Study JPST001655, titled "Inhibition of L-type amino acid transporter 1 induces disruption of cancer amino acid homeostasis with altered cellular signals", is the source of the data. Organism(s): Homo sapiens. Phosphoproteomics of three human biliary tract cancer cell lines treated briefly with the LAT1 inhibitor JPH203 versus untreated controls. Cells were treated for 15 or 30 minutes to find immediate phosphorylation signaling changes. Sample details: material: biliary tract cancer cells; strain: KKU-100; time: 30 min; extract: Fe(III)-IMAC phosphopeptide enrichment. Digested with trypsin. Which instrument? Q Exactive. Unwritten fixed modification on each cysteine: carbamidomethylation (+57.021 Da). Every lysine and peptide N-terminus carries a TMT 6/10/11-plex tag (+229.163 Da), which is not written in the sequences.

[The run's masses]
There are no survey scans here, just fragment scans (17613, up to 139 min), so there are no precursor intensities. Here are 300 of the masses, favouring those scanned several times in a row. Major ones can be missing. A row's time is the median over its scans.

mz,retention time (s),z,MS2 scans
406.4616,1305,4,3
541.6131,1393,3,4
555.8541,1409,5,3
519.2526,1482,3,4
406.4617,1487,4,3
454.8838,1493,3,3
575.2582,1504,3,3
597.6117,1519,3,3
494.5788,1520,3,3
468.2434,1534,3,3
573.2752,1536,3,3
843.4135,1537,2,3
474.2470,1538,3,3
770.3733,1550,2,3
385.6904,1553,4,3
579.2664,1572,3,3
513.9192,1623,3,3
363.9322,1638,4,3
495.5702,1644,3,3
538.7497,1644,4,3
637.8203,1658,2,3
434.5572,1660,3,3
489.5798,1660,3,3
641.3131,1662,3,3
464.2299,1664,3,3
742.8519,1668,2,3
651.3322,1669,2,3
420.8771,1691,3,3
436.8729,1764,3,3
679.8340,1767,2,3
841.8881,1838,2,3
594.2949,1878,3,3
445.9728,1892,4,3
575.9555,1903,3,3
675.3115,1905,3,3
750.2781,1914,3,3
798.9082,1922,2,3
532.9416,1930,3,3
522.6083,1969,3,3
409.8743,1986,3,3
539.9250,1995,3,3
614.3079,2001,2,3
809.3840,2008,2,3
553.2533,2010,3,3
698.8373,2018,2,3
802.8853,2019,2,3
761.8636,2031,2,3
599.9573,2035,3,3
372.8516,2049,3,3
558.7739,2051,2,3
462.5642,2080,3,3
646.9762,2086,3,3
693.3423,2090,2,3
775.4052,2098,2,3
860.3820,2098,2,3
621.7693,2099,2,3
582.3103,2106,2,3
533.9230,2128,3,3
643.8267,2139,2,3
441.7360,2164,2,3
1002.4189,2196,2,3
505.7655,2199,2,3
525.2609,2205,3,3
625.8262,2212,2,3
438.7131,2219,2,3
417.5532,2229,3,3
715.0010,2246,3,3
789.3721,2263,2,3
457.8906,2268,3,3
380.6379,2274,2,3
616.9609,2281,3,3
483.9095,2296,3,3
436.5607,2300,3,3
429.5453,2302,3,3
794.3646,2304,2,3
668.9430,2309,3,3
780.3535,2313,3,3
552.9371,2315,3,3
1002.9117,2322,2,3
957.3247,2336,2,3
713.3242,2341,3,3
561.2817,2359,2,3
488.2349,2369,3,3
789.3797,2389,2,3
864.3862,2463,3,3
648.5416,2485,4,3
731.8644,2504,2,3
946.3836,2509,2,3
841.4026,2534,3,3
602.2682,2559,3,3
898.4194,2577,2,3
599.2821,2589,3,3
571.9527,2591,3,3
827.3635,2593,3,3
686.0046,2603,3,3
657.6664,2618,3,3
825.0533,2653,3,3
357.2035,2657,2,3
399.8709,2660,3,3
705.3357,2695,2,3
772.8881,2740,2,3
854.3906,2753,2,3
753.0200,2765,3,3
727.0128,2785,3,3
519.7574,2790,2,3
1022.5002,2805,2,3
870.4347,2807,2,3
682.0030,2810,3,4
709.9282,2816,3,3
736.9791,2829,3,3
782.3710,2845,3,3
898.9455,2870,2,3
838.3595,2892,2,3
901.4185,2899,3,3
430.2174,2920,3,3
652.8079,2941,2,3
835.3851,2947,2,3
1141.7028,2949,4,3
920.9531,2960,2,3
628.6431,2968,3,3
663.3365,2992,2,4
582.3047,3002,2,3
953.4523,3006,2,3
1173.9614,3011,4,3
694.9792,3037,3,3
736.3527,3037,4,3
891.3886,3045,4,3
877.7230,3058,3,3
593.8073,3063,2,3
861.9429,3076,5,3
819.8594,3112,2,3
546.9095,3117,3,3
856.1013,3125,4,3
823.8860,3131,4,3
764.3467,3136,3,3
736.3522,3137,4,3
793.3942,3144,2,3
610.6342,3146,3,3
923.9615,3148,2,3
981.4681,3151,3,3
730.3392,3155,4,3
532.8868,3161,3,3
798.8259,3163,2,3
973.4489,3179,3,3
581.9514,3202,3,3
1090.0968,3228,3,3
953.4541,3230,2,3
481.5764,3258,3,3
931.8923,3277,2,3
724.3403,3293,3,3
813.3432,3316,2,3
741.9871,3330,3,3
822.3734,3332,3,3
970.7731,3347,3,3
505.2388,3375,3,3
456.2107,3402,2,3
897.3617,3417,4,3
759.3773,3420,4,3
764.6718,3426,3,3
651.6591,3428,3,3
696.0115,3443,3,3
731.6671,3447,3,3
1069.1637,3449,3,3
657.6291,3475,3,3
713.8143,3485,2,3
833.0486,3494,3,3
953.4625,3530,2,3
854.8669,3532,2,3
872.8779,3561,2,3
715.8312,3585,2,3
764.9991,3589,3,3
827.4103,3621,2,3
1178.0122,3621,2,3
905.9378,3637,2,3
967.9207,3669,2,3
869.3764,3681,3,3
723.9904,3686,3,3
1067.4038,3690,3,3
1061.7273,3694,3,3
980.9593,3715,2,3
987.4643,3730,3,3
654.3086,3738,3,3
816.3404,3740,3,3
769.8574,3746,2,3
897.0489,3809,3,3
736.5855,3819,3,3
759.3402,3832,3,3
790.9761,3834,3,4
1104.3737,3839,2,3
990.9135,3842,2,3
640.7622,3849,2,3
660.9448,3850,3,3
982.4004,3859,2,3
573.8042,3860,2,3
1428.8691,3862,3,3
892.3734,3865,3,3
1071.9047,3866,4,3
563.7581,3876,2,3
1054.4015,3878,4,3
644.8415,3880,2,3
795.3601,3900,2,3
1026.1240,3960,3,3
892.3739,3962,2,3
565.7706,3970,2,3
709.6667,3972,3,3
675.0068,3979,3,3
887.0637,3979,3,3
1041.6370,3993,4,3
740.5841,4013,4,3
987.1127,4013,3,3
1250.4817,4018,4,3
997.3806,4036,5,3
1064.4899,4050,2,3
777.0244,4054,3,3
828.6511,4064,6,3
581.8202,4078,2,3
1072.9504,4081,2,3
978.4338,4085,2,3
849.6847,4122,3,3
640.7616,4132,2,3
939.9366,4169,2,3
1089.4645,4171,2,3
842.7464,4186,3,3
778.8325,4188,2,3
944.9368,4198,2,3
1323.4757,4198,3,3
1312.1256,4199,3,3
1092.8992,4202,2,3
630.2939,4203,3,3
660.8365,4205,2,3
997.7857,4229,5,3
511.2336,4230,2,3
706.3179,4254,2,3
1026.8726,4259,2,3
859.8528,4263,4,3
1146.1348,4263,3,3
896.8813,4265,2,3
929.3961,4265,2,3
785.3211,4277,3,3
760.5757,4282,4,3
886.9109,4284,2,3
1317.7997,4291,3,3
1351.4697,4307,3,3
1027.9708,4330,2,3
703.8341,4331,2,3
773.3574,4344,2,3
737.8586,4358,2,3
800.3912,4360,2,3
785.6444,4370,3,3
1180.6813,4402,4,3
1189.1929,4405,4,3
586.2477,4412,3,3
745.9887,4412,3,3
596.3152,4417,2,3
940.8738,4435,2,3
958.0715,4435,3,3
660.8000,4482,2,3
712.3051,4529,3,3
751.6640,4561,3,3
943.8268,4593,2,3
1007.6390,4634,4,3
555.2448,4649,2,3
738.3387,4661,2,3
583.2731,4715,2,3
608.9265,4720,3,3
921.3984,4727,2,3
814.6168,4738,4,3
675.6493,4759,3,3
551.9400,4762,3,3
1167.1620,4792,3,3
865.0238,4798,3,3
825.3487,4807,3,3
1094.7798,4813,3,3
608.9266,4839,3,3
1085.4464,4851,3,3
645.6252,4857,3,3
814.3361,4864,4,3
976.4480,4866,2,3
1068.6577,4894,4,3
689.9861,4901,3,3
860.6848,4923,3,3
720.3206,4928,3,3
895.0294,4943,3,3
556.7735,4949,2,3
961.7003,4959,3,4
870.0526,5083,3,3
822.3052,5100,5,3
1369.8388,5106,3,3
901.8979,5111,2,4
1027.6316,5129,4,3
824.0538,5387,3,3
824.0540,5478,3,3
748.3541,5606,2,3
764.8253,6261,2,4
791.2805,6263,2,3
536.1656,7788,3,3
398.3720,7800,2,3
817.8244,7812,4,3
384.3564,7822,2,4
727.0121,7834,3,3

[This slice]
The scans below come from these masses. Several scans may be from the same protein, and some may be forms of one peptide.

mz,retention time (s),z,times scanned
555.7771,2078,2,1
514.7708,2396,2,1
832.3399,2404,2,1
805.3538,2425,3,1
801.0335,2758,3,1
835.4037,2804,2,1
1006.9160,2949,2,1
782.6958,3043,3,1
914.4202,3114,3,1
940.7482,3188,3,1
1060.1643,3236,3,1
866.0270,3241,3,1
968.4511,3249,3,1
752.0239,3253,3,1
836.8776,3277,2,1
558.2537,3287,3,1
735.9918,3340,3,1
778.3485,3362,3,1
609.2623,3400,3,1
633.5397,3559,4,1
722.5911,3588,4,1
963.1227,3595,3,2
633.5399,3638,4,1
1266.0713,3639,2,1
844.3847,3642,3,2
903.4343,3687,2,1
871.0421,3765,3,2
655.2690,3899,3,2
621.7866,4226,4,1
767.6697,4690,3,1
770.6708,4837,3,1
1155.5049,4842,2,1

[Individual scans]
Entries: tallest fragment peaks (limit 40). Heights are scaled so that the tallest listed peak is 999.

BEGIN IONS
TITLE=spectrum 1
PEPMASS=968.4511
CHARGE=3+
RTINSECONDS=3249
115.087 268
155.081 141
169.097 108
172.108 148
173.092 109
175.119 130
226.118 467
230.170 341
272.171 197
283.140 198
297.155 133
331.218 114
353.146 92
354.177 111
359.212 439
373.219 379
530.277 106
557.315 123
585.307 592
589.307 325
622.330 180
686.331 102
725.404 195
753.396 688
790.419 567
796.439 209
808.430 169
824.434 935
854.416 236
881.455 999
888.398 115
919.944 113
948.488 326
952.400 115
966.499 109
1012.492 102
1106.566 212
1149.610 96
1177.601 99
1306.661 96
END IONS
Peak identities: 155.08: int(GP), 169.10: int(PA), 173.09: int(AT), 175.12: y1, 226.12: int(PQ), 230.17: whole tag, 283.14: int(GPQ), 297.16: int(PQA), 331.22: a1, 354.18: int(AGPQ), 359.21: b1, 373.22: y3, 557.32: a3, 585.31: b3, 686.33: y6-H3PO4, 725.40: a5, 753.40: b5, 796.44: a6, 824.43: b6, 854.42: y8-H3PO4, 881.46: b7, 888.40: y8-CH4SO, 952.40: y8, 1012.49: y10-H3PO4, 1106.57: b9, 1149.61: a10, 1177.60: b10
Match: EPEPAAGPQAEESATVSAPAPM(+15.99)S(+79.97)PTR 0.99
Protein: Sodium channel modifier 1 (SCNM1, Q9BWG6)

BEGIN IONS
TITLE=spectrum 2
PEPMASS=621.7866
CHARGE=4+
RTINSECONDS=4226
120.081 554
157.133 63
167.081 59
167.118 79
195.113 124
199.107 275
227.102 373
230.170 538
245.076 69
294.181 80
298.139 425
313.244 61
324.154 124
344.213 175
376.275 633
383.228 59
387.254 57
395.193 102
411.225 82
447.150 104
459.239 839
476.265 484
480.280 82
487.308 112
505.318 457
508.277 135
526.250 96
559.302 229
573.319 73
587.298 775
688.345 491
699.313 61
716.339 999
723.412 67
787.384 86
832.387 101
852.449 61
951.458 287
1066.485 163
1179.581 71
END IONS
Peak identities: 120.08: imm F, 167.12: int(PP-CO), 195.11: int(PP), 199.11: int(EP-CO), 227.10: int(EP), 230.17: whole tag, 245.08: int(DE), 298.14: int(PEA), 324.15: int(EPP), 344.21: b1, 376.28: y1, 395.19: int(PPEA), 411.23: int(PEAL), 459.24: b2, 487.31: y2-H2O, 505.32: y2, 508.28: int(PPEAL), 526.25: int(PEALD), 559.30: a3, 587.30: b3, 688.35: a4, 699.31: b4-NH3, 716.34: b4, 787.38: y12-H3PO4^2+, 951.46: y6-H3PO4, 1066.49: y7-H3PO4, 1179.58: y8-H3PO4
Match: NDQEPPPEALDFS(+79.97)DDEK 0.99
Protein: H/ACA ribonucleoprotein complex non-core subunit NAF1 (NAF1, Q96HR8)

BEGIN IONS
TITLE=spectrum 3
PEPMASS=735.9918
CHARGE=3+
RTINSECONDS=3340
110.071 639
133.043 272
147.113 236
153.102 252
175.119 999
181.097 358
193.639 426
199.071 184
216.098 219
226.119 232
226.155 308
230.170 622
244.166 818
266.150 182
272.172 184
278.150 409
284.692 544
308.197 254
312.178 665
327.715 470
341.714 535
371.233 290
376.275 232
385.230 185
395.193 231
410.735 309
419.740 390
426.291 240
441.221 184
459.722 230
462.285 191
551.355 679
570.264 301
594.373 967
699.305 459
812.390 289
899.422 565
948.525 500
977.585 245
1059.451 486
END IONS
Peak identities: 110.07: imm H, 133.04: imm C(cam), 175.12: y1, 193.64: b1^2+, 230.17: whole tag, 284.69: b3-H3PO4^2+, 312.18: y2, 341.71: b4-H3PO4^2+, 385.23: b5-H3PO4^2+, 441.22: y3, 570.26: y4, 699.31: y5, 812.39: y6, 899.42: y7, 1059.45: y8
Match: RLS(+79.97)NSS(+79.97)LCSIEEEHR 0.85; else RLS(+79.97)NS(+79.97)SLCSIEEEHR 0.10
Protein: Ral GTPase-activating protein subunit alpha-2 (RALGAPA2, Q2PPJ7)

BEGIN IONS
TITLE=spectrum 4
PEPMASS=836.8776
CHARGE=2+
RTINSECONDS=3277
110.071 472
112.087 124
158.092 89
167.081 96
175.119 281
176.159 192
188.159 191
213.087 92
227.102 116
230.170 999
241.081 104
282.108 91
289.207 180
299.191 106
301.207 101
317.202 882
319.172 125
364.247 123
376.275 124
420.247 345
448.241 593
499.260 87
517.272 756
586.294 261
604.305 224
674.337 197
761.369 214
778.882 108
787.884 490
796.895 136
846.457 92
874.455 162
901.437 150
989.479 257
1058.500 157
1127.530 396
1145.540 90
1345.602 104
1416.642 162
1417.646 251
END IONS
Peak identities: 112.09: imm R-NH3, 158.09: y1-NH3, 175.12: y1, 227.10: int(PE), 230.17: whole tag, 289.21: a1, 317.20: b1, 319.17: y3, 420.25: a2, 448.24: b2, 499.26: y5-H2O, 517.27: y5, 586.29: y6-H3PO4, 674.34: b4, 761.37: b5, 787.88: parent-H3PO4^2+, 846.46: a6, 874.46: b6, 901.44: y9-H3PO4, 989.48: b7, 1058.50: b8-H3PO4, 1127.53: y11-H3PO4
Match: SMPESLDS(+79.97)PTSGR 0.99
Protein: PDZ and LIM domain protein 5 (PDLIM5, Q96HC4)

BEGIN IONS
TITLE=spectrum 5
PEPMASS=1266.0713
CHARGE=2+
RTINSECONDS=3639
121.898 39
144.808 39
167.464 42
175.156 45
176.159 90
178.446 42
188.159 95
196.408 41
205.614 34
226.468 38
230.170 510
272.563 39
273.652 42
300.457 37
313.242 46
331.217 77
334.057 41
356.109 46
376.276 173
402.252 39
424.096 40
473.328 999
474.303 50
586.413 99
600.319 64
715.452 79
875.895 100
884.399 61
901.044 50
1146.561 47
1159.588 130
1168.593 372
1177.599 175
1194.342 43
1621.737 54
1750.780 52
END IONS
Peak identities: 230.17: whole tag, 331.22: b1, 376.28: y1, 402.25: b2, 473.33: y2, 586.41: y3, 600.32: b4-H3PO4, 715.45: y4
Match: TAS(+79.97)ETRSEGS(+79.97)EYEEIPK 0.20; else TAS(+79.97)ETRS(+79.97)EGSEYEEIPK 0.15; else TAS(+79.97)ETRSEGSEY(+79.97)EEIPK 0.10; else TAS(+79.97)ET(+79.97)RSEGSEYEEIPK 0.10
Protein: Protein PRRC2A (PRRC2A, P48634), if the peptide is right

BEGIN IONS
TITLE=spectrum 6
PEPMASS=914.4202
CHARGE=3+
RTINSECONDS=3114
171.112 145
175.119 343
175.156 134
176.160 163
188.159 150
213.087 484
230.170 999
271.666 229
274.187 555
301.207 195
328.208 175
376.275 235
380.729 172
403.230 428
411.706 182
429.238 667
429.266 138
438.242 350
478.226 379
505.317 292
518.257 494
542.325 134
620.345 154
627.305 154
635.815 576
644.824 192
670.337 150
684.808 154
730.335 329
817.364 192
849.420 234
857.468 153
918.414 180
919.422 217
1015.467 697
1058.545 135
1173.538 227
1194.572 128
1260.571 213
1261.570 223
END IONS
Peak identities: 175.12: y1, 213.09: int(PD), 230.17: whole tag, 271.67: b3-H2O^2+, 274.19: y2, 328.21: b4-H2O^2+, 380.73: b5^2+, 403.23: y3, 429.24: b6-H2O^2+, 438.24: b6^2+, 518.26: y4, 542.33: b3-H2O, 635.82: b10-H3PO4^2+, 684.81: b10^2+, 730.34: y6, 817.36: y7, 857.47: b6-H2O, 918.41: y8, 1015.47: y9, 1058.55: b8-H3PO4, 1173.54: y11, 1260.57: y12, 1261.57: y12 M+1
Match: SRSLSN(+0.98)S(+79.97)NPDISGTPTSPDDEVR 0.85
Protein: Dedicator of cytokinesis protein 7 (DOCK7, Q96N67)

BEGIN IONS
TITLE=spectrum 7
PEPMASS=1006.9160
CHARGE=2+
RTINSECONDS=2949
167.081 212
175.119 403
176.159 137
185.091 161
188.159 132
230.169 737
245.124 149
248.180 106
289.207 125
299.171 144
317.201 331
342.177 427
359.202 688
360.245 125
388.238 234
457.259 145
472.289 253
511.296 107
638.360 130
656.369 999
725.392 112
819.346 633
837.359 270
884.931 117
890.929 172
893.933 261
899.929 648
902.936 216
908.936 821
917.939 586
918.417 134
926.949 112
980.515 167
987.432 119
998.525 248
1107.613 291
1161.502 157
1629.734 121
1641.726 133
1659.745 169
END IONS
Peak identities: 167.08: int(PS-H2O), 175.12: y1, 185.09: int(PS), 230.17: whole tag, 245.12: y2-NH3, 289.21: a1, 317.20: b1, 342.18: y3-NH3, 359.20: y3, 360.25: a2, 388.24: b2, 457.26: b3-H3PO4, 472.29: y4, 638.36: y6-H2O, 656.37: y6, 725.39: y7-H3PO4, 819.35: b6-H3PO4, 918.42: b7-H3PO4, 998.53: y10-H3PO4
Match: SAS(+79.97)SCDVSSS(+79.97)PSLPSR 0.75; else SASS(+79.97)CDVSSS(+79.97)PSLPSR 0.15
Protein: GATOR1 complex protein DEPDC5 (DEPDC5, O75140)

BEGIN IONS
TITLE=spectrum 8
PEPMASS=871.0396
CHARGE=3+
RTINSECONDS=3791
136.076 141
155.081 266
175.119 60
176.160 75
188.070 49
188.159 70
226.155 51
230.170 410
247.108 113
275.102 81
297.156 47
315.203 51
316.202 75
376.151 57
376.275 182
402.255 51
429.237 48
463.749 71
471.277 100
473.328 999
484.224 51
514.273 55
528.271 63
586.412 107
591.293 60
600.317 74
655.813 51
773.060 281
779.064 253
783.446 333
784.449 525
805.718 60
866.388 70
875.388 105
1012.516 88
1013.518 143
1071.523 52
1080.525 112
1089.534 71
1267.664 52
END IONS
Peak identities: 136.08: imm Y, 230.17: whole tag, 376.28: y1, 402.26: b2, 429.24: b6-H3PO4^2+, 471.28: b3-H3PO4, 473.33: y2, 586.41: y3, 600.32: b4-H3PO4
Match: TAS(+79.97)ETRSEGS(+79.97)EY(+79.97)EEIPK 0.35; else TAS(+79.97)ETRS(+79.97)EGSEY(+79.97)EEIPK 0.25; else TAS(+79.97)ETRS(+79.97)EGS(+79.97)EYEEIPK 0.10; else TASET(+79.97)RSEGS(+79.97)EY(+79.97)EEIPK 0.05
Protein: Protein PRRC2A (PRRC2A, P48634), if the peptide is right

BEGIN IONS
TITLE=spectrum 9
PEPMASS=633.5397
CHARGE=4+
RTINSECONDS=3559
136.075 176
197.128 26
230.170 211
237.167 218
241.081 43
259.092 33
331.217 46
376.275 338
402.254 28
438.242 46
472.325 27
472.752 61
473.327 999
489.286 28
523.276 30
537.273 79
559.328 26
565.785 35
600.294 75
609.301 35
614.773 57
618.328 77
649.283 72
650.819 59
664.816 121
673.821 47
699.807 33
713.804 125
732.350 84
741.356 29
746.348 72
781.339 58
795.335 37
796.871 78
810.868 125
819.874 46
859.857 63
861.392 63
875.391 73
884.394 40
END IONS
Peak identities: 136.08: imm Y, 230.17: whole tag, 237.17: y2^2+, 241.08: int(EE-H2O), 259.09: int(EE), 331.22: b1, 376.28: y1, 402.25: b2, 438.24: b6^2+, 472.75: b7-H3PO4^2+, 473.33: y2, 489.29: b3, 537.27: b8-H3PO4^2+, 565.79: b9-H3PO4^2+, 614.77: b9^2+, 618.33: b4, 649.28: b10-H3PO4^2+, 713.80: b11-H3PO4^2+, 795.34: b12-H3PO4^2+, 859.86: b13-H3PO4^2+
Match: TASETRS(+79.97)EGS(+79.97)EYEEIPK 0.65; else TASETRS(+79.97)EGSEY(+79.97)EEIPK 0.25
Protein: Protein PRRC2A (PRRC2A, P48634)

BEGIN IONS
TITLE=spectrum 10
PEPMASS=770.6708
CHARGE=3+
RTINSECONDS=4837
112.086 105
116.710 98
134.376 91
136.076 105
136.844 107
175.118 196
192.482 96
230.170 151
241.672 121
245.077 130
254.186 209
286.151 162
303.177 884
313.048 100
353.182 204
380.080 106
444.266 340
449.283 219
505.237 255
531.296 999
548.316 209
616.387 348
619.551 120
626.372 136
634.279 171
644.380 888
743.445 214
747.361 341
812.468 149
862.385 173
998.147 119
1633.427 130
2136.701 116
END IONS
Peak identities: 112.09: imm R-NH3, 175.12: y1, 230.17: whole tag, 245.08: int(ED), 286.15: y2-NH3, 303.18: y2, 444.27: b2, 505.24: y4, 531.30: b3, 616.39: a4, 626.37: b4-H2O, 634.28: y5, 644.38: b4, 743.45: b5, 747.36: y6, 812.47: b6-H3PO4, 862.39: y7
Match: VDSLVS(+79.97)LS(+79.97)EEDLESDQR 0.99
Protein: A-kinase anchor protein 13 (AKAP13, Q12802)

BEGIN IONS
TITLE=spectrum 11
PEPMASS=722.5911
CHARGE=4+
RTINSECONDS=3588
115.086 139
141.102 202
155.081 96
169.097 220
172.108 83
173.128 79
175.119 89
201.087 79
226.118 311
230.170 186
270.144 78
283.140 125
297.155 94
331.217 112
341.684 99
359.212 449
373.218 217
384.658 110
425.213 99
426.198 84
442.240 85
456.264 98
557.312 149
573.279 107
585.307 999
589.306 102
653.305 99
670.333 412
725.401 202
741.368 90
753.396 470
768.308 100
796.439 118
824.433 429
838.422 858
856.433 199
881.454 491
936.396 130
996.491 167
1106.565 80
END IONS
Relative to scan 1, this peptide measures about 16.00 Da lighter. Shared peaks include that scan's b1, b3, b5, b6, b7, b9, y1 and y3. Moved by the same mass: that scan's y8 to 936.40.
Peak identities: 141.10: int(PA-CO), 155.08: int(GP), 169.10: int(PA), 175.12: y1, 201.09: int(AE), 226.12: int(PQ), 230.17: whole tag, 283.14: int(GPQ), 297.16: int(PQA), 331.22: a1, 359.21: b1, 373.22: y3, 384.66: y6^2+, 426.20: int(PQAE), 442.24: y4-H3PO4, 456.26: b2, 557.31: a3, 573.28: y5-H3PO4, 585.31: b3, 670.33: y6-H3PO4, 725.40: a5, 741.37: y7-H3PO4, 753.40: b5, 768.31: y6, 796.44: a6, 824.43: b6, 838.42: y8-H3PO4, 881.45: b7, 936.40: y8, 996.49: y10-H3PO4, 1106.57: b9
Match: EPEPAAGPQAEESATVSAPAPMS(+79.97)PTR 0.99
Protein: Sodium channel modifier 1 (SCNM1, Q9BWG6)

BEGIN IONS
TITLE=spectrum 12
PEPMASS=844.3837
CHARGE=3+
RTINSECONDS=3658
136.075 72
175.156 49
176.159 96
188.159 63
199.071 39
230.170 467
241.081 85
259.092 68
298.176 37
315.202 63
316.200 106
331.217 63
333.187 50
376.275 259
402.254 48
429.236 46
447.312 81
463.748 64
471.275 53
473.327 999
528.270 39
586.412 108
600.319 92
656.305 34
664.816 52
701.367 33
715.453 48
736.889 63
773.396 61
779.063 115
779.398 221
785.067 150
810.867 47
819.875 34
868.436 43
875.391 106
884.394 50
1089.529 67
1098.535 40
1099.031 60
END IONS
Peak identities: 136.08: imm Y, 230.17: whole tag, 241.08: int(EE-H2O), 259.09: int(EE), 331.22: b1, 376.28: y1, 402.25: b2, 429.24: b6-H3PO4^2+, 471.28: b3-H3PO4, 473.33: y2, 586.41: y3, 600.32: b4-H3PO4, 701.37: b5-H3PO4, 715.45: y4, 868.44: y13-H3PO4^2+
Match: TAS(+79.97)ETRSEGS(+79.97)EYEEIPK 0.45; else TAS(+79.97)ETRS(+79.97)EGSEYEEIPK 0.30; else TAS(+79.97)ETRSEGSEY(+79.97)EEIPK 0.15
Protein: Protein PRRC2A (PRRC2A, P48634)

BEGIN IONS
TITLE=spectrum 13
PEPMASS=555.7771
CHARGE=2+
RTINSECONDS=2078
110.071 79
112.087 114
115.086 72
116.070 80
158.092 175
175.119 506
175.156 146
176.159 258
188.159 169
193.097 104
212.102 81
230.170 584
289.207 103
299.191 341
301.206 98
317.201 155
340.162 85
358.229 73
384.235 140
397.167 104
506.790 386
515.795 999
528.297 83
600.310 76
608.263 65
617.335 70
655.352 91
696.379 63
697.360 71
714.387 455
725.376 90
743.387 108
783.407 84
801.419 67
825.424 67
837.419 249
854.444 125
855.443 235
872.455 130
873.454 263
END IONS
Peak identities: 112.09: imm R-NH3, 158.09: y1-NH3, 175.12: y1, 230.17: whole tag, 340.16: int(PNQ), 397.17: b1, 506.79: parent-H3PO4^2+, 600.31: y5-NH3, 608.26: b3, 617.34: y5, 696.38: y6-H2O, 697.36: y6-NH3, 714.39: y6, 725.38: b5-H3PO4
Match: S(+79.97)PNQSLR 0.99
Protein: RAD51-associated protein 1 (RAD51AP1, Q96B01)

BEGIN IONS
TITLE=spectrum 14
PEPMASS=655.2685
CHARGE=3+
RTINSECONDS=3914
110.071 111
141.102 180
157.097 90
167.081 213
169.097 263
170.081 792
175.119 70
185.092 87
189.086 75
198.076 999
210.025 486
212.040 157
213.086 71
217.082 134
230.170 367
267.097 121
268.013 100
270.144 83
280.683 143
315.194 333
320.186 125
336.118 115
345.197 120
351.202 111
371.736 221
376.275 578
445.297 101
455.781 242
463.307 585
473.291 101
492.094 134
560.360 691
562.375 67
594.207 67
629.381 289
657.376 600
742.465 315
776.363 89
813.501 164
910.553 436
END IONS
Peak identities: nothing assigned
Match: no peptide assigned

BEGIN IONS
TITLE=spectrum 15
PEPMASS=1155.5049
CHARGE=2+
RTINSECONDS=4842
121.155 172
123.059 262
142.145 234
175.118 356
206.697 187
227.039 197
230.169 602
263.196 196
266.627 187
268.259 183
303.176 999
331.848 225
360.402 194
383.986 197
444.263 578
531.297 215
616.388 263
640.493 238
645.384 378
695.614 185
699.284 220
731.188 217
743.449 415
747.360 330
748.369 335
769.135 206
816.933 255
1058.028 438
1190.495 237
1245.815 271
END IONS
Same neutral mass as scan 10, in a different charge state and at about the same time. Recurring here: that scan's b2, b3, b5, y1, y2 and y6.
Peak identities: 175.12: y1, 230.17: whole tag, 303.18: y2, 444.26: b2, 531.30: b3, 743.45: b5, 747.36: y6
Match: VDSLVS(+79.97)LS(+79.97)EEDLESDQR 0.75; else VDSLVS(+79.97)LSEEDLES(+79.97)DQR 0.05; else VDSLVSLS(+79.97)EEDLES(+79.97)DQR 0.05
Protein: A-kinase anchor protein 13 (AKAP13, Q12802)

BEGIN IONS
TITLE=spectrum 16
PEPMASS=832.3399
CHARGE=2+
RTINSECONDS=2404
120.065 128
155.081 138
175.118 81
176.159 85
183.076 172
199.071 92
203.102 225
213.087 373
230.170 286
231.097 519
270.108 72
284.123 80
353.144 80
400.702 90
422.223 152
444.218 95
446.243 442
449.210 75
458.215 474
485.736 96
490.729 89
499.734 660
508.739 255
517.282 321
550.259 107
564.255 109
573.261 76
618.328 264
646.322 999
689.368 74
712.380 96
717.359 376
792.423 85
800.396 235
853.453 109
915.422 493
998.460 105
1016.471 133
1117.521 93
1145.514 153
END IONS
Peak identities: 120.07: y1, 230.17: whole tag, 231.10: y2-H2O, 446.24: b2, 517.28: b3, 618.33: a4, 646.32: b4, 689.37: a5, 717.36: b5, 800.40: b6-H3PO4, 915.42: b7-H3PO4, 1016.47: b8-H3PO4, 1145.51: b9-H3PO4
Match: TDAEAT(+79.97)DTEATET 0.99
Protein: Small ribosomal subunit protein bS16m (MRPS16, Q9Y3D3)

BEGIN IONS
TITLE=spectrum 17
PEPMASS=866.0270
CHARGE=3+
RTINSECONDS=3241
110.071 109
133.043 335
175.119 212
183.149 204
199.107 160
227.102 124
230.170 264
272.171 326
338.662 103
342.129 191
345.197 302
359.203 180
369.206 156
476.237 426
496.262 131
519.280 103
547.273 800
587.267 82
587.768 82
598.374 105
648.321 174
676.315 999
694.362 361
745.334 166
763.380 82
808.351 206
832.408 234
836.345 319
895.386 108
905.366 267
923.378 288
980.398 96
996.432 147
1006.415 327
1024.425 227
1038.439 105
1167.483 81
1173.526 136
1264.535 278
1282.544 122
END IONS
Peak identities: 110.07: imm H, 133.04: imm C(cam), 175.12: y1, 199.11: int(TP), 227.10: int(PE), 230.17: whole tag, 272.17: y2, 342.13: int(PED), 345.20: b1, 359.20: y3, 476.24: b2, 496.26: y4, 519.28: a3, 547.27: b3, 648.32: a4, 676.32: b4, 694.36: y6, 763.38: y7-H3PO4, 808.35: a5, 836.35: b5, 895.39: a6, 905.37: b6-H2O, 923.38: b6, 996.43: a7, 1006.42: b7-H2O, 1024.43: b7, 1038.44: y9-H3PO4, 1167.48: y10-H3PO4, 1264.54: y11-H3PO4
Match: DMAECSTPLPEDCS(+79.97)PTHSPR 0.99
Protein: A-kinase anchor protein 13 (AKAP13, Q12802)

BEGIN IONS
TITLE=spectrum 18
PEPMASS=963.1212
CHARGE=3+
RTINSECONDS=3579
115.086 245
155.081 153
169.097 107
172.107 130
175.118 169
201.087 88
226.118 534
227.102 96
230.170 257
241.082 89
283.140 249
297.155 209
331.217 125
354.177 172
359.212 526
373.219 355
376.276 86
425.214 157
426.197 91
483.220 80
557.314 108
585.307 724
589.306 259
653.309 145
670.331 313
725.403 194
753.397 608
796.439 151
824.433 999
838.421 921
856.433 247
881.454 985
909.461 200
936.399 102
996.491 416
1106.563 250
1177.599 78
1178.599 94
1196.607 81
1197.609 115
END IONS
Same neutral mass as scan 11, in a different charge state and at about the same time. Recurring here: that scan's b3, b5, b6, b7, b9, y1, y3 and y8.
Peak identities: 155.08: int(GP), 169.10: int(PA), 175.12: y1, 201.09: int(AE), 226.12: int(PQ), 227.10: int(PE), 230.17: whole tag, 283.14: int(GPQ), 297.16: int(PQA), 331.22: a1, 354.18: int(AGPQ), 359.21: b1, 373.22: y3, 426.20: int(PQAE), 557.31: a3, 585.31: b3, 670.33: y6-H3PO4, 725.40: a5, 753.40: b5, 796.44: a6, 824.43: b6, 838.42: y8-H3PO4, 881.45: b7, 909.46: y9-H3PO4, 936.40: y8, 996.49: y10-H3PO4, 1106.56: b9, 1177.60: b10, 1178.60: b10 M+1, 1196.61: y12-H3PO4, 1197.61: y12-H3PO4 M+1
Match: EPEPAAGPQAEESATVSAPAPMS(+79.97)PTR 0.99
Protein: Sodium channel modifier 1 (SCNM1, Q9BWG6)

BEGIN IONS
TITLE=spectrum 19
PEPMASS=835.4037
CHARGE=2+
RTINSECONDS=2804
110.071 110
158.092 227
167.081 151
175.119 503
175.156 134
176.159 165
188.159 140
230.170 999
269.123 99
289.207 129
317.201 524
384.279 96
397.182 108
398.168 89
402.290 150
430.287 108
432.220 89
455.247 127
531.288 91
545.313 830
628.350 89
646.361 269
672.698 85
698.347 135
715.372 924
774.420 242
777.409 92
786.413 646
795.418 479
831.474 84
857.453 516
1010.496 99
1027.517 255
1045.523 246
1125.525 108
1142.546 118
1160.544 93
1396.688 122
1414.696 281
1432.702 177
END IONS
Peak identities: 158.09: y1-NH3, 175.12: y1, 230.17: whole tag, 289.21: a1, 317.20: b1, 402.29: a2, 430.29: b2, 432.22: y3, 531.29: y4, 545.31: b3, 628.35: b4-H2O, 646.36: b4, 698.35: y6-NH3, 715.37: y6, 774.42: b5, 786.41: parent-H3PO4^2+, 857.45: b6-H3PO4, 1027.52: y9-H3PO4, 1142.55: y10-H3PO4
Match: SIDTQT(+79.97)PSVQER 0.99
Protein: Glucocorticoid-induced transcript 1 protein (GLCCI1, Q86VQ1)

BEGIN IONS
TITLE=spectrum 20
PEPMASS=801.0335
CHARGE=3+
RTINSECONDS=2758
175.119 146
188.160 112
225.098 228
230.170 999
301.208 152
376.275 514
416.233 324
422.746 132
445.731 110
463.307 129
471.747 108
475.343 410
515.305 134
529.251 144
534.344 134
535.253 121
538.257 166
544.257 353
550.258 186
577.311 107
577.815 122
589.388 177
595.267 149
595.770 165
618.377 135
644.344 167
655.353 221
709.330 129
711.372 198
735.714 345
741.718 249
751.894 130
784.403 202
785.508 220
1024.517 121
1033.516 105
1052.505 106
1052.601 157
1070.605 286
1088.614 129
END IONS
Peak identities: nothing assigned
Match: unassigned

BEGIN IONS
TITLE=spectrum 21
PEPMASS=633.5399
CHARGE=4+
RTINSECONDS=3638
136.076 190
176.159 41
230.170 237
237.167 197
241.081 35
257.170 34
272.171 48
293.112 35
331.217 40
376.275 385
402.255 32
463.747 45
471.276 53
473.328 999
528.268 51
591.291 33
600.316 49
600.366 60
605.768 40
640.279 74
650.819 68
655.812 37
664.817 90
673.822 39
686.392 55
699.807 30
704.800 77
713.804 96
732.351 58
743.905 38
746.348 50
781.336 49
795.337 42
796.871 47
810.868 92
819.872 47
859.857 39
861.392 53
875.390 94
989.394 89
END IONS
Peak identities: 136.08: imm Y, 230.17: whole tag, 237.17: y2^2+, 293.11: int(EY), 331.22: b1, 376.28: y1, 402.26: b2, 471.28: b3-H3PO4, 473.33: y2, 600.32: b4-H3PO4, 605.77: b9-H3PO4^2+, 713.80: b11-H3PO4^2+, 781.34: b5-H3PO4, 795.34: b12-H3PO4^2+, 859.86: b13-H3PO4^2+
Match: TAS(+79.97)ET(+79.97)RSEGSEYEEIPK 0.65; else TAS(+79.97)ETRS(+79.97)EGSEYEEIPK 0.25
Protein: Protein PRRC2A (PRRC2A, P48634)

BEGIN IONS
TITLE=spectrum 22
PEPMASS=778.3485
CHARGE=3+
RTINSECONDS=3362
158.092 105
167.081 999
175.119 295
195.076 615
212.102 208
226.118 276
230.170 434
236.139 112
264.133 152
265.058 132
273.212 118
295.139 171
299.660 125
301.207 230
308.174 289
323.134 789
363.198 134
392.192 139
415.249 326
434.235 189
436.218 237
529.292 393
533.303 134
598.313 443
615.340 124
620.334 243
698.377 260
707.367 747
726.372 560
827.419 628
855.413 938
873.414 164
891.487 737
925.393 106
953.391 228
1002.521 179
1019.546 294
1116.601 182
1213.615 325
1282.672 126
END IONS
Peak identities: 158.09: y1-NH3, 175.12: y1, 226.12: int(PQ), 230.17: whole tag, 265.06: int(PS(+79.97)), 273.21: a1, 301.21: b1, 363.20: y3, 415.25: b2, 434.24: y4, 529.29: b3, 533.30: y5, 598.31: b4-H3PO4, 620.33: y6, 707.37: y7, 726.37: b5-H3PO4, 855.41: b6-H3PO4, 891.49: y9, 925.39: a6, 953.39: b6, 1002.52: y10-NH3, 1019.55: y10, 1116.60: y11, 1282.67: y13-H3PO4
Match: ANNS(+79.97)QEPS(+79.97)PQLASSVASTR 0.99
Protein: PDZ and LIM domain protein 5 (PDLIM5, Q96HC4)

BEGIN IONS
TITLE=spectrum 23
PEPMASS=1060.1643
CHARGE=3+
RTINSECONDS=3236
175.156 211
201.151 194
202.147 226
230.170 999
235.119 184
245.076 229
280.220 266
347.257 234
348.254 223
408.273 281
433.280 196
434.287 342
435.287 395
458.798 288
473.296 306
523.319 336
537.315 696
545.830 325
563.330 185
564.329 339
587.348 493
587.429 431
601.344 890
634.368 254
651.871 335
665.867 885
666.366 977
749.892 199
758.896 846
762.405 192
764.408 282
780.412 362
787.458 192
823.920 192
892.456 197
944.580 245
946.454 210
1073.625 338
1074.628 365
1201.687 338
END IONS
Peak identities: nothing assigned
Match: unassigned

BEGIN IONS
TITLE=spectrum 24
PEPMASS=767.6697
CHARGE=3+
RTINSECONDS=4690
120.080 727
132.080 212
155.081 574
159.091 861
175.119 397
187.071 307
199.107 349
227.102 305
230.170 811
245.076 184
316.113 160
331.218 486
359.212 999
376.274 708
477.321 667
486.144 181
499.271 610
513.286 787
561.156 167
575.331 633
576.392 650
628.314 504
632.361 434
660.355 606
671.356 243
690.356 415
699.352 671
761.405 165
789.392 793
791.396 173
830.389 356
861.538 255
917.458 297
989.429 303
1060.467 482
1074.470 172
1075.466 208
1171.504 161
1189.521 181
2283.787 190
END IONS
Peak identities: 120.08: imm F, 155.08: int(PG), 159.09: imm W, 175.12: y1, 199.11: int(PE-CO), 227.10: int(PE), 230.17: whole tag, 331.22: a1, 359.21: b1, 513.29: b3, 575.33: y4, 632.36: a4, 660.36: b4, 690.36: y5, 761.41: a5, 789.39: b5, 917.46: b7, 989.43: y8-H3PO4, 1060.47: y9-H3PO4, 1189.52: y10-H3PO4
Match: EPGFEAGPEAS(+79.97)DDDLWTR 0.99
Protein: Trinucleotide repeat-containing gene 18 protein (TNRC18, O15417)

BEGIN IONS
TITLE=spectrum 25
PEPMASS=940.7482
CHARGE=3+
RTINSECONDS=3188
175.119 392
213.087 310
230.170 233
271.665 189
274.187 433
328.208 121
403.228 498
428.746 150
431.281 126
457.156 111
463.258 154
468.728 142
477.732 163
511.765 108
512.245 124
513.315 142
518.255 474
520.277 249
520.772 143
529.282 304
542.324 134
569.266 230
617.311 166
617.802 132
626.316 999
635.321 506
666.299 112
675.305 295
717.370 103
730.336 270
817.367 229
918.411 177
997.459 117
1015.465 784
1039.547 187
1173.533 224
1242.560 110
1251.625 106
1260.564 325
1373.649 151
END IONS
Against scan 6, this peptide measures about 78.98 Da heavier. Recurring here: scan 6's y3, y4, y6, y7, y8, y9, y11 and y12. Moved by the same mass, divided by the ion's charge: scan 6's b6^2+ to 477.73.
Peak identities: 175.12: y1, 213.09: int(PD), 230.17: whole tag, 271.67: b3-H3PO4^2+, 274.19: y2, 328.21: b4-H3PO4^2+, 403.23: y3, 428.75: b6-H3PO4^2+, 457.16: int(PDDE), 468.73: b6-H2O^2+, 477.73: b6^2+, 512.25: b7-H3PO4^2+, 518.26: y4, 542.32: b3-H3PO4, 569.27: b8-H3PO4^2+, 675.31: b10-H3PO4^2+, 730.34: y6, 817.37: y7, 918.41: y8, 997.46: y9-H2O, 1015.47: y9, 1173.53: y11, 1242.56: y12-H2O, 1260.56: y12, 1373.65: y13
Match: SRS(+79.97)LSNS(+79.97)NPDISGTPTSPDDEVR 0.60; else S(+79.97)RSLSNS(+79.97)NPDISGTPTSPDDEVR 0.30; else SRS(+79.97)LS(+79.97)NSNPDISGTPTSPDDEVR 0.05
Protein: Dedicator of cytokinesis protein 7 (DOCK7, Q96N67)

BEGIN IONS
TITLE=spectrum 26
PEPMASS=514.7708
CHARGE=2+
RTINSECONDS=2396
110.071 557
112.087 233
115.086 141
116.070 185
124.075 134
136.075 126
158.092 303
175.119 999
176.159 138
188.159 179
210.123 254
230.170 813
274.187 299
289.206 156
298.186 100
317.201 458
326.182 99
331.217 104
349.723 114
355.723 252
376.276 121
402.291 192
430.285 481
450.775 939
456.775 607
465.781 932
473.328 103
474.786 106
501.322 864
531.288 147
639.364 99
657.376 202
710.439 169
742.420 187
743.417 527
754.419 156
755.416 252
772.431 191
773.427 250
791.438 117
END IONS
Peak identities: 112.09: imm R-NH3, 158.09: y1-NH3, 175.12: y1, 230.17: whole tag, 274.19: y2, 289.21: a1, 317.20: b1, 402.29: a2, 430.29: b2, 465.78: parent-H3PO4^2+, 473.33: a3, 501.32: b3, 657.38: b5-H3PO4
Match: SIASS(+79.97)VR 0.90; else SIAS(+79.97)SVR 0.10
Protein: Protein KRI1 homolog (KRI1, Q8N9T8)

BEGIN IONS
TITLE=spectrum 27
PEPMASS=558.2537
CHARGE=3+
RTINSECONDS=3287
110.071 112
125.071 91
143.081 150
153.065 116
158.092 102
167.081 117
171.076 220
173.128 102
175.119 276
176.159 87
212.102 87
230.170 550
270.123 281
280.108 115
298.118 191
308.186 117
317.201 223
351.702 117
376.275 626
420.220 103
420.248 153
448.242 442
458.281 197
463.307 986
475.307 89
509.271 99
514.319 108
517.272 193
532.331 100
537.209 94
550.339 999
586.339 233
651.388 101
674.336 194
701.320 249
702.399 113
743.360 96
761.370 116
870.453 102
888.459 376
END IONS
The same neutral mass as scan 4, in a different charge state and at about the same time. The peaks in common include scan 4's b1, b2, b4, b5, y1 and y5.
Peak identities: 158.09: y1-NH3, 175.12: y1, 230.17: whole tag, 317.20: b1, 420.22: y4, 420.25: a2, 448.24: b2, 517.27: y5, 674.34: b4, 701.32: y7-H3PO4, 743.36: b5-H2O, 761.37: b5
Match: SMPESLDS(+79.97)PTSGR 0.99
Protein: PDZ and LIM domain protein 5 (PDLIM5, Q96HC4)

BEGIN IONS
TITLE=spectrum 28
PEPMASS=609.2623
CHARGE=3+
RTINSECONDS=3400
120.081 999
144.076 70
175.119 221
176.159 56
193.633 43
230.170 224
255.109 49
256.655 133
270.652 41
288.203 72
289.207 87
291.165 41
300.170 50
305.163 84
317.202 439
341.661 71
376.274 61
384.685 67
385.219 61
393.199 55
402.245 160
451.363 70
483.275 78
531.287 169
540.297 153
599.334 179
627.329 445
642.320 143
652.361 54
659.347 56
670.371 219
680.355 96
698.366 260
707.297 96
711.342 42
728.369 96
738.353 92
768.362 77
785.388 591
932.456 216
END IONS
Peak identities: 120.08: imm F, 175.12: y1, 230.17: whole tag, 288.20: y2, 289.21: a1, 317.20: b1, 385.22: y3-NH3, 393.20: y7-H3PO4^2+, 402.25: y3, 483.28: b3-H3PO4, 531.29: y4, 540.30: b4-H3PO4, 627.33: b5-H3PO4, 642.32: y5-NH3, 659.35: y5, 698.37: b6-H3PO4, 707.30: b5-H2O, 728.37: y6-H3PO4, 785.39: y7-H3PO4, 932.46: y8-H3PO4
Match: SPS(+79.97)GSAFGS(+79.97)QENLR 0.95
Protein: Dedicator of cytokinesis protein 7 (DOCK7, Q96N67)

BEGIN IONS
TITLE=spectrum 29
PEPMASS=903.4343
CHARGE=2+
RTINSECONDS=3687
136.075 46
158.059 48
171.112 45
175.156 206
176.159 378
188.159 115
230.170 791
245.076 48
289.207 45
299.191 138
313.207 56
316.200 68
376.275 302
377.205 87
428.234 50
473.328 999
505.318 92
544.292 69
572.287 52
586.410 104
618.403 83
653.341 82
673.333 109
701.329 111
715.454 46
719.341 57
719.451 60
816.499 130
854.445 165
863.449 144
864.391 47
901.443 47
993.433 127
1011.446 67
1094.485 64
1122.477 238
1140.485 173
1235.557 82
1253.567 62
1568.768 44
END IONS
Peak identities: 136.08: imm Y, 230.17: whole tag, 376.28: y1, 428.23: b2-H3PO4, 473.33: y2, 572.29: b4-H3PO4, 586.41: y3, 701.33: b5-H3PO4, 715.45: y4, 854.45: parent-H3PO4^2+, 864.39: b6-H3PO4, 993.43: b7-H3PO4, 1122.48: b8-H3PO4, 1235.56: b9-H3PO4
Match: S(+79.97)EGSEYEEIPK 0.95
Protein: Protein PRRC2A (PRRC2A, P48634) (or a close relative)

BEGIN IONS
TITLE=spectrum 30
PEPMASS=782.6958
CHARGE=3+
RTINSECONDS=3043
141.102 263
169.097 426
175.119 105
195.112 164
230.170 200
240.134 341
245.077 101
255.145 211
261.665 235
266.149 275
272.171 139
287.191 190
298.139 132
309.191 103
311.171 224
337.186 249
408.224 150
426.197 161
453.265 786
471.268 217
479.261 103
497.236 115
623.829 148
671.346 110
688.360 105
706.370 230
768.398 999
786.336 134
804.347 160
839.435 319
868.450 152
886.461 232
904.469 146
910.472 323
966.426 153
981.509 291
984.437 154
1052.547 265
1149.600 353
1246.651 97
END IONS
Peak identities: 141.10: int(PA-CO), 169.10: int(PA), 175.12: y1, 195.11: int(PP), 230.17: whole tag, 240.13: int(PAA), 255.15: y2-NH3, 266.15: int(PPA), 272.17: y2, 287.19: b1, 298.14: int(PAE), 311.17: int(PAAA), 337.19: int(PPAA), 408.22: int(PPAAA), 426.20: int(PAEQ), 453.27: b3-H3PO4, 471.27: y4, 479.26: int(PPAAAA), 497.24: int(PAEQA), 623.83: y13^2+, 671.35: y6, 768.40: y7, 804.35: b6-H3PO4, 839.44: y8, 910.47: y9, 981.51: y10, 1052.55: y11, 1149.60: y12, 1246.65: y13
Match: GPS(+79.97)PSS(+79.97)PTPPAAAAPAEQAPR 0.65; else GPS(+79.97)PS(+79.97)SPTPPAAAAPAEQAPR 0.20; else GPS(+79.97)PSSPT(+79.97)PPAAAAPAEQAPR 0.05
Protein: Glucocorticoid-induced transcript 1 protein (GLCCI1, Q86VQ1)

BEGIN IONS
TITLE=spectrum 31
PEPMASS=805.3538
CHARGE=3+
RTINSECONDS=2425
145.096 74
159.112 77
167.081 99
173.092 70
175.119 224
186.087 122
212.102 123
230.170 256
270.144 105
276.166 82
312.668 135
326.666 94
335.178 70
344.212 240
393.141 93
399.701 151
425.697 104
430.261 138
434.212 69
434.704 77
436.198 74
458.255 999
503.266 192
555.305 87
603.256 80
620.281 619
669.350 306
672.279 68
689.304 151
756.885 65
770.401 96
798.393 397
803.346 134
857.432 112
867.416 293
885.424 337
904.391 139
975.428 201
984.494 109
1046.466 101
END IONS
Peak identities: 145.10: int(TA-CO), 173.09: int(TA), 175.12: y1, 186.09: int(AN), 212.10: int(NP), 230.17: whole tag, 276.17: y2, 344.21: b1, 430.26: a2, 436.20: y3, 458.26: b2, 555.31: b3, 603.26: y5-NH3, 620.28: y5, 669.35: b4, 689.30: y6-H3PO4, 770.40: a5, 798.39: b5, 803.35: y7-H3PO4, 857.43: a6, 867.42: b6-H2O, 885.42: b6, 904.39: y8-H3PO4, 975.43: y9-H3PO4, 984.49: b7, 1046.47: y10-H3PO4
Match: NNPNESVTANAATNS(+79.97)PSCTR 0.90
Protein: Selenocysteine insertion sequence-binding protein 2 (SECISBP2, Q96T21)

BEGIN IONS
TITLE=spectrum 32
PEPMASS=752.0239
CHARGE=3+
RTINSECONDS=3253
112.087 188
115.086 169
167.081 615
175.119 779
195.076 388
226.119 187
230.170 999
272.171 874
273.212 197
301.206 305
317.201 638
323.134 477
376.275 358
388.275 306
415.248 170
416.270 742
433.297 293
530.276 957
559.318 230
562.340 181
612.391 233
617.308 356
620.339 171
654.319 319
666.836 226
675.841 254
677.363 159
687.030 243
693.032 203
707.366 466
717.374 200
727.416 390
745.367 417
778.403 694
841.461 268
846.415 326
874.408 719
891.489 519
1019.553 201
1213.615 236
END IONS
Relative to scan 22, this peptide measures about 78.97 Da lighter. Shared peaks include that scan's b1, b2, y1, y6, y7, y9 and y10.
Peak identities: 112.09: imm R-NH3, 175.12: y1, 230.17: whole tag, 273.21: a1, 301.21: b1, 415.25: b2, 530.28: b3, 620.34: y6, 707.37: y7, 778.40: y8, 891.49: y9, 1019.55: y10
Match: ANN(+0.98)S(+79.97)QEPSPQLASSVASTR 0.85
Protein: PDZ and LIM domain protein 5 (PDLIM5, Q96HC4)

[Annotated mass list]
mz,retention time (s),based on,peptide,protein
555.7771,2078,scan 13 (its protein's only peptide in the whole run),S(+79.97)PNQSLR,RAD51AP1 (rests on one peptide)
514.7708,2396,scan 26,SIASS(+79.97)VR (site uncertain),KRI1
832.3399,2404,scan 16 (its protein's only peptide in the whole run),TDAEAT(+79.97)DTEATET,MRPS16 (rests on one peptide)
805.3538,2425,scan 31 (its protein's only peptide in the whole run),NNPNESVTANAATNS(+79.97)PSCTR,SECISBP2 (rests on one peptide)
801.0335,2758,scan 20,no label,-
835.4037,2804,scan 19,SIDTQT(+79.97)PSVQER,GLCCI1
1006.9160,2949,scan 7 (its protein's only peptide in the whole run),SAS(+79.97)SCDVSSS(+79.97)PSLPSR (site uncertain),DEPDC5 (rests on one peptide)
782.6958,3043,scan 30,GPS(+79.97)PSS(+79.97)PTPPAAAAPAEQAPR (site uncertain),GLCCI1
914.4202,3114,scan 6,SRSLSN(+0.98)S(+79.97)NPDISGTPTSPDDEVR,DOCK7
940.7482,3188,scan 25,SRS(+79.97)LSNS(+79.97)NPDISGTPTSPDDEVR (site uncertain),DOCK7
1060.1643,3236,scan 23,no label,-
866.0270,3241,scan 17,DMAECSTPLPEDCS(+79.97)PTHSPR,AKAP13
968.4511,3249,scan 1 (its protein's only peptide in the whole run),EPEPAAGPQAEESATVSAPAPM(+15.99)S(+79.97)PTR,SCNM1 (rests on one peptide)
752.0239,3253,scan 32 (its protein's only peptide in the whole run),ANN(+0.98)S(+79.97)QEPSPQLASSVASTR,PDLIM5 (rests on one peptide)
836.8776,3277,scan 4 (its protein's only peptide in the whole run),SMPESLDS(+79.97)PTSGR,PDLIM5 (rests on one peptide)
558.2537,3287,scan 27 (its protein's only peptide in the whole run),SMPESLDS(+79.97)PTSGR,PDLIM5 (rests on one peptide)
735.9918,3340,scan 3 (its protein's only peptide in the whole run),RLS(+79.97)NSS(+79.97)LCSIEEEHR (site uncertain),RALGAPA2 (rests on one peptide)
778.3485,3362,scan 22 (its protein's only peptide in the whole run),ANNS(+79.97)QEPS(+79.97)PQLASSVASTR,PDLIM5 (rests on one peptide)
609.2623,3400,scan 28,SPS(+79.97)GSAFGS(+79.97)QENLR,DOCK7
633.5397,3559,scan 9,TASETRS(+79.97)EGS(+79.97)EYEEIPK (site uncertain),PRRC2A
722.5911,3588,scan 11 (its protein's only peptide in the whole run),EPEPAAGPQAEESATVSAPAPMS(+79.97)PTR,SCNM1 (rests on one peptide)
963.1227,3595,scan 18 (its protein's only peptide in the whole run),EPEPAAGPQAEESATVSAPAPMS(+79.97)PTR,SCNM1 (rests on one peptide)
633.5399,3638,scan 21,TAS(+79.97)ET(+79.97)RSEGSEYEEIPK (site uncertain),PRRC2A
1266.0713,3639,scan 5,TAS(+79.97)ETRSEGS(+79.97)EYEEIPK (only a guess),"PRRC2A, if the peptide is right"
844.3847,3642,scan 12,TAS(+79.97)ETRSEGS(+79.97)EYEEIPK (site uncertain),PRRC2A
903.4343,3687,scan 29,S(+79.97)EGSEYEEIPK,PRRC2A (or a close relative)
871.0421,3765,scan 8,TAS(+79.97)ETRSEGS(+79.97)EY(+79.97)EEIPK (only a guess),"PRRC2A, if the peptide is right"
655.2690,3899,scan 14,no label,-
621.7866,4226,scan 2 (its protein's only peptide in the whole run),NDQEPPPEALDFS(+79.97)DDEK,NAF1 (rests on one peptide)
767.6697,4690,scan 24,EPGFEAGPEAS(+79.97)DDDLWTR,TNRC18
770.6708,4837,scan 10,VDSLVS(+79.97)LS(+79.97)EEDLESDQR,AKAP13
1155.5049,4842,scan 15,VDSLVS(+79.97)LS(+79.97)EEDLESDQR (site uncertain),AKAP13

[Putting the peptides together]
- Scans 4, 22, 27 and 32: 2 peptides of PDZ and LIM domain protein 5 (PDLIM5, Q96HC4). These scans cover residues 306-337 of its 596 residues.
- Scans 6, 25 and 28: 2 peptides of Dedicator of cytokinesis protein 7 (DOCK7, Q96N67). These scans cover residues 894-916 and 1430-1443 of its 2140 residues.
- Scans 9, 12, 21 and 29: 2 peptides of Protein PRRC2A (PRRC2A, P48634). These scans cover residues 1083-1099 of its 2157 residues. 1 of the peptides could also come from a close relative. Scans 5 and 8 may belong here too.
- Scans 10, 15 and 17: 2 peptides of A-kinase anchor protein 13 (AKAP13, Q12802). These scans cover residues 1640-1656 and 2385-2404 of its 2813 residues.
- Scans 19 and 30: 2 peptides of Glucocorticoid-induced transcript 1 protein (GLCCI1, Q86VQ1). These scans cover residues 103-123 and 345-356 of its 547 residues.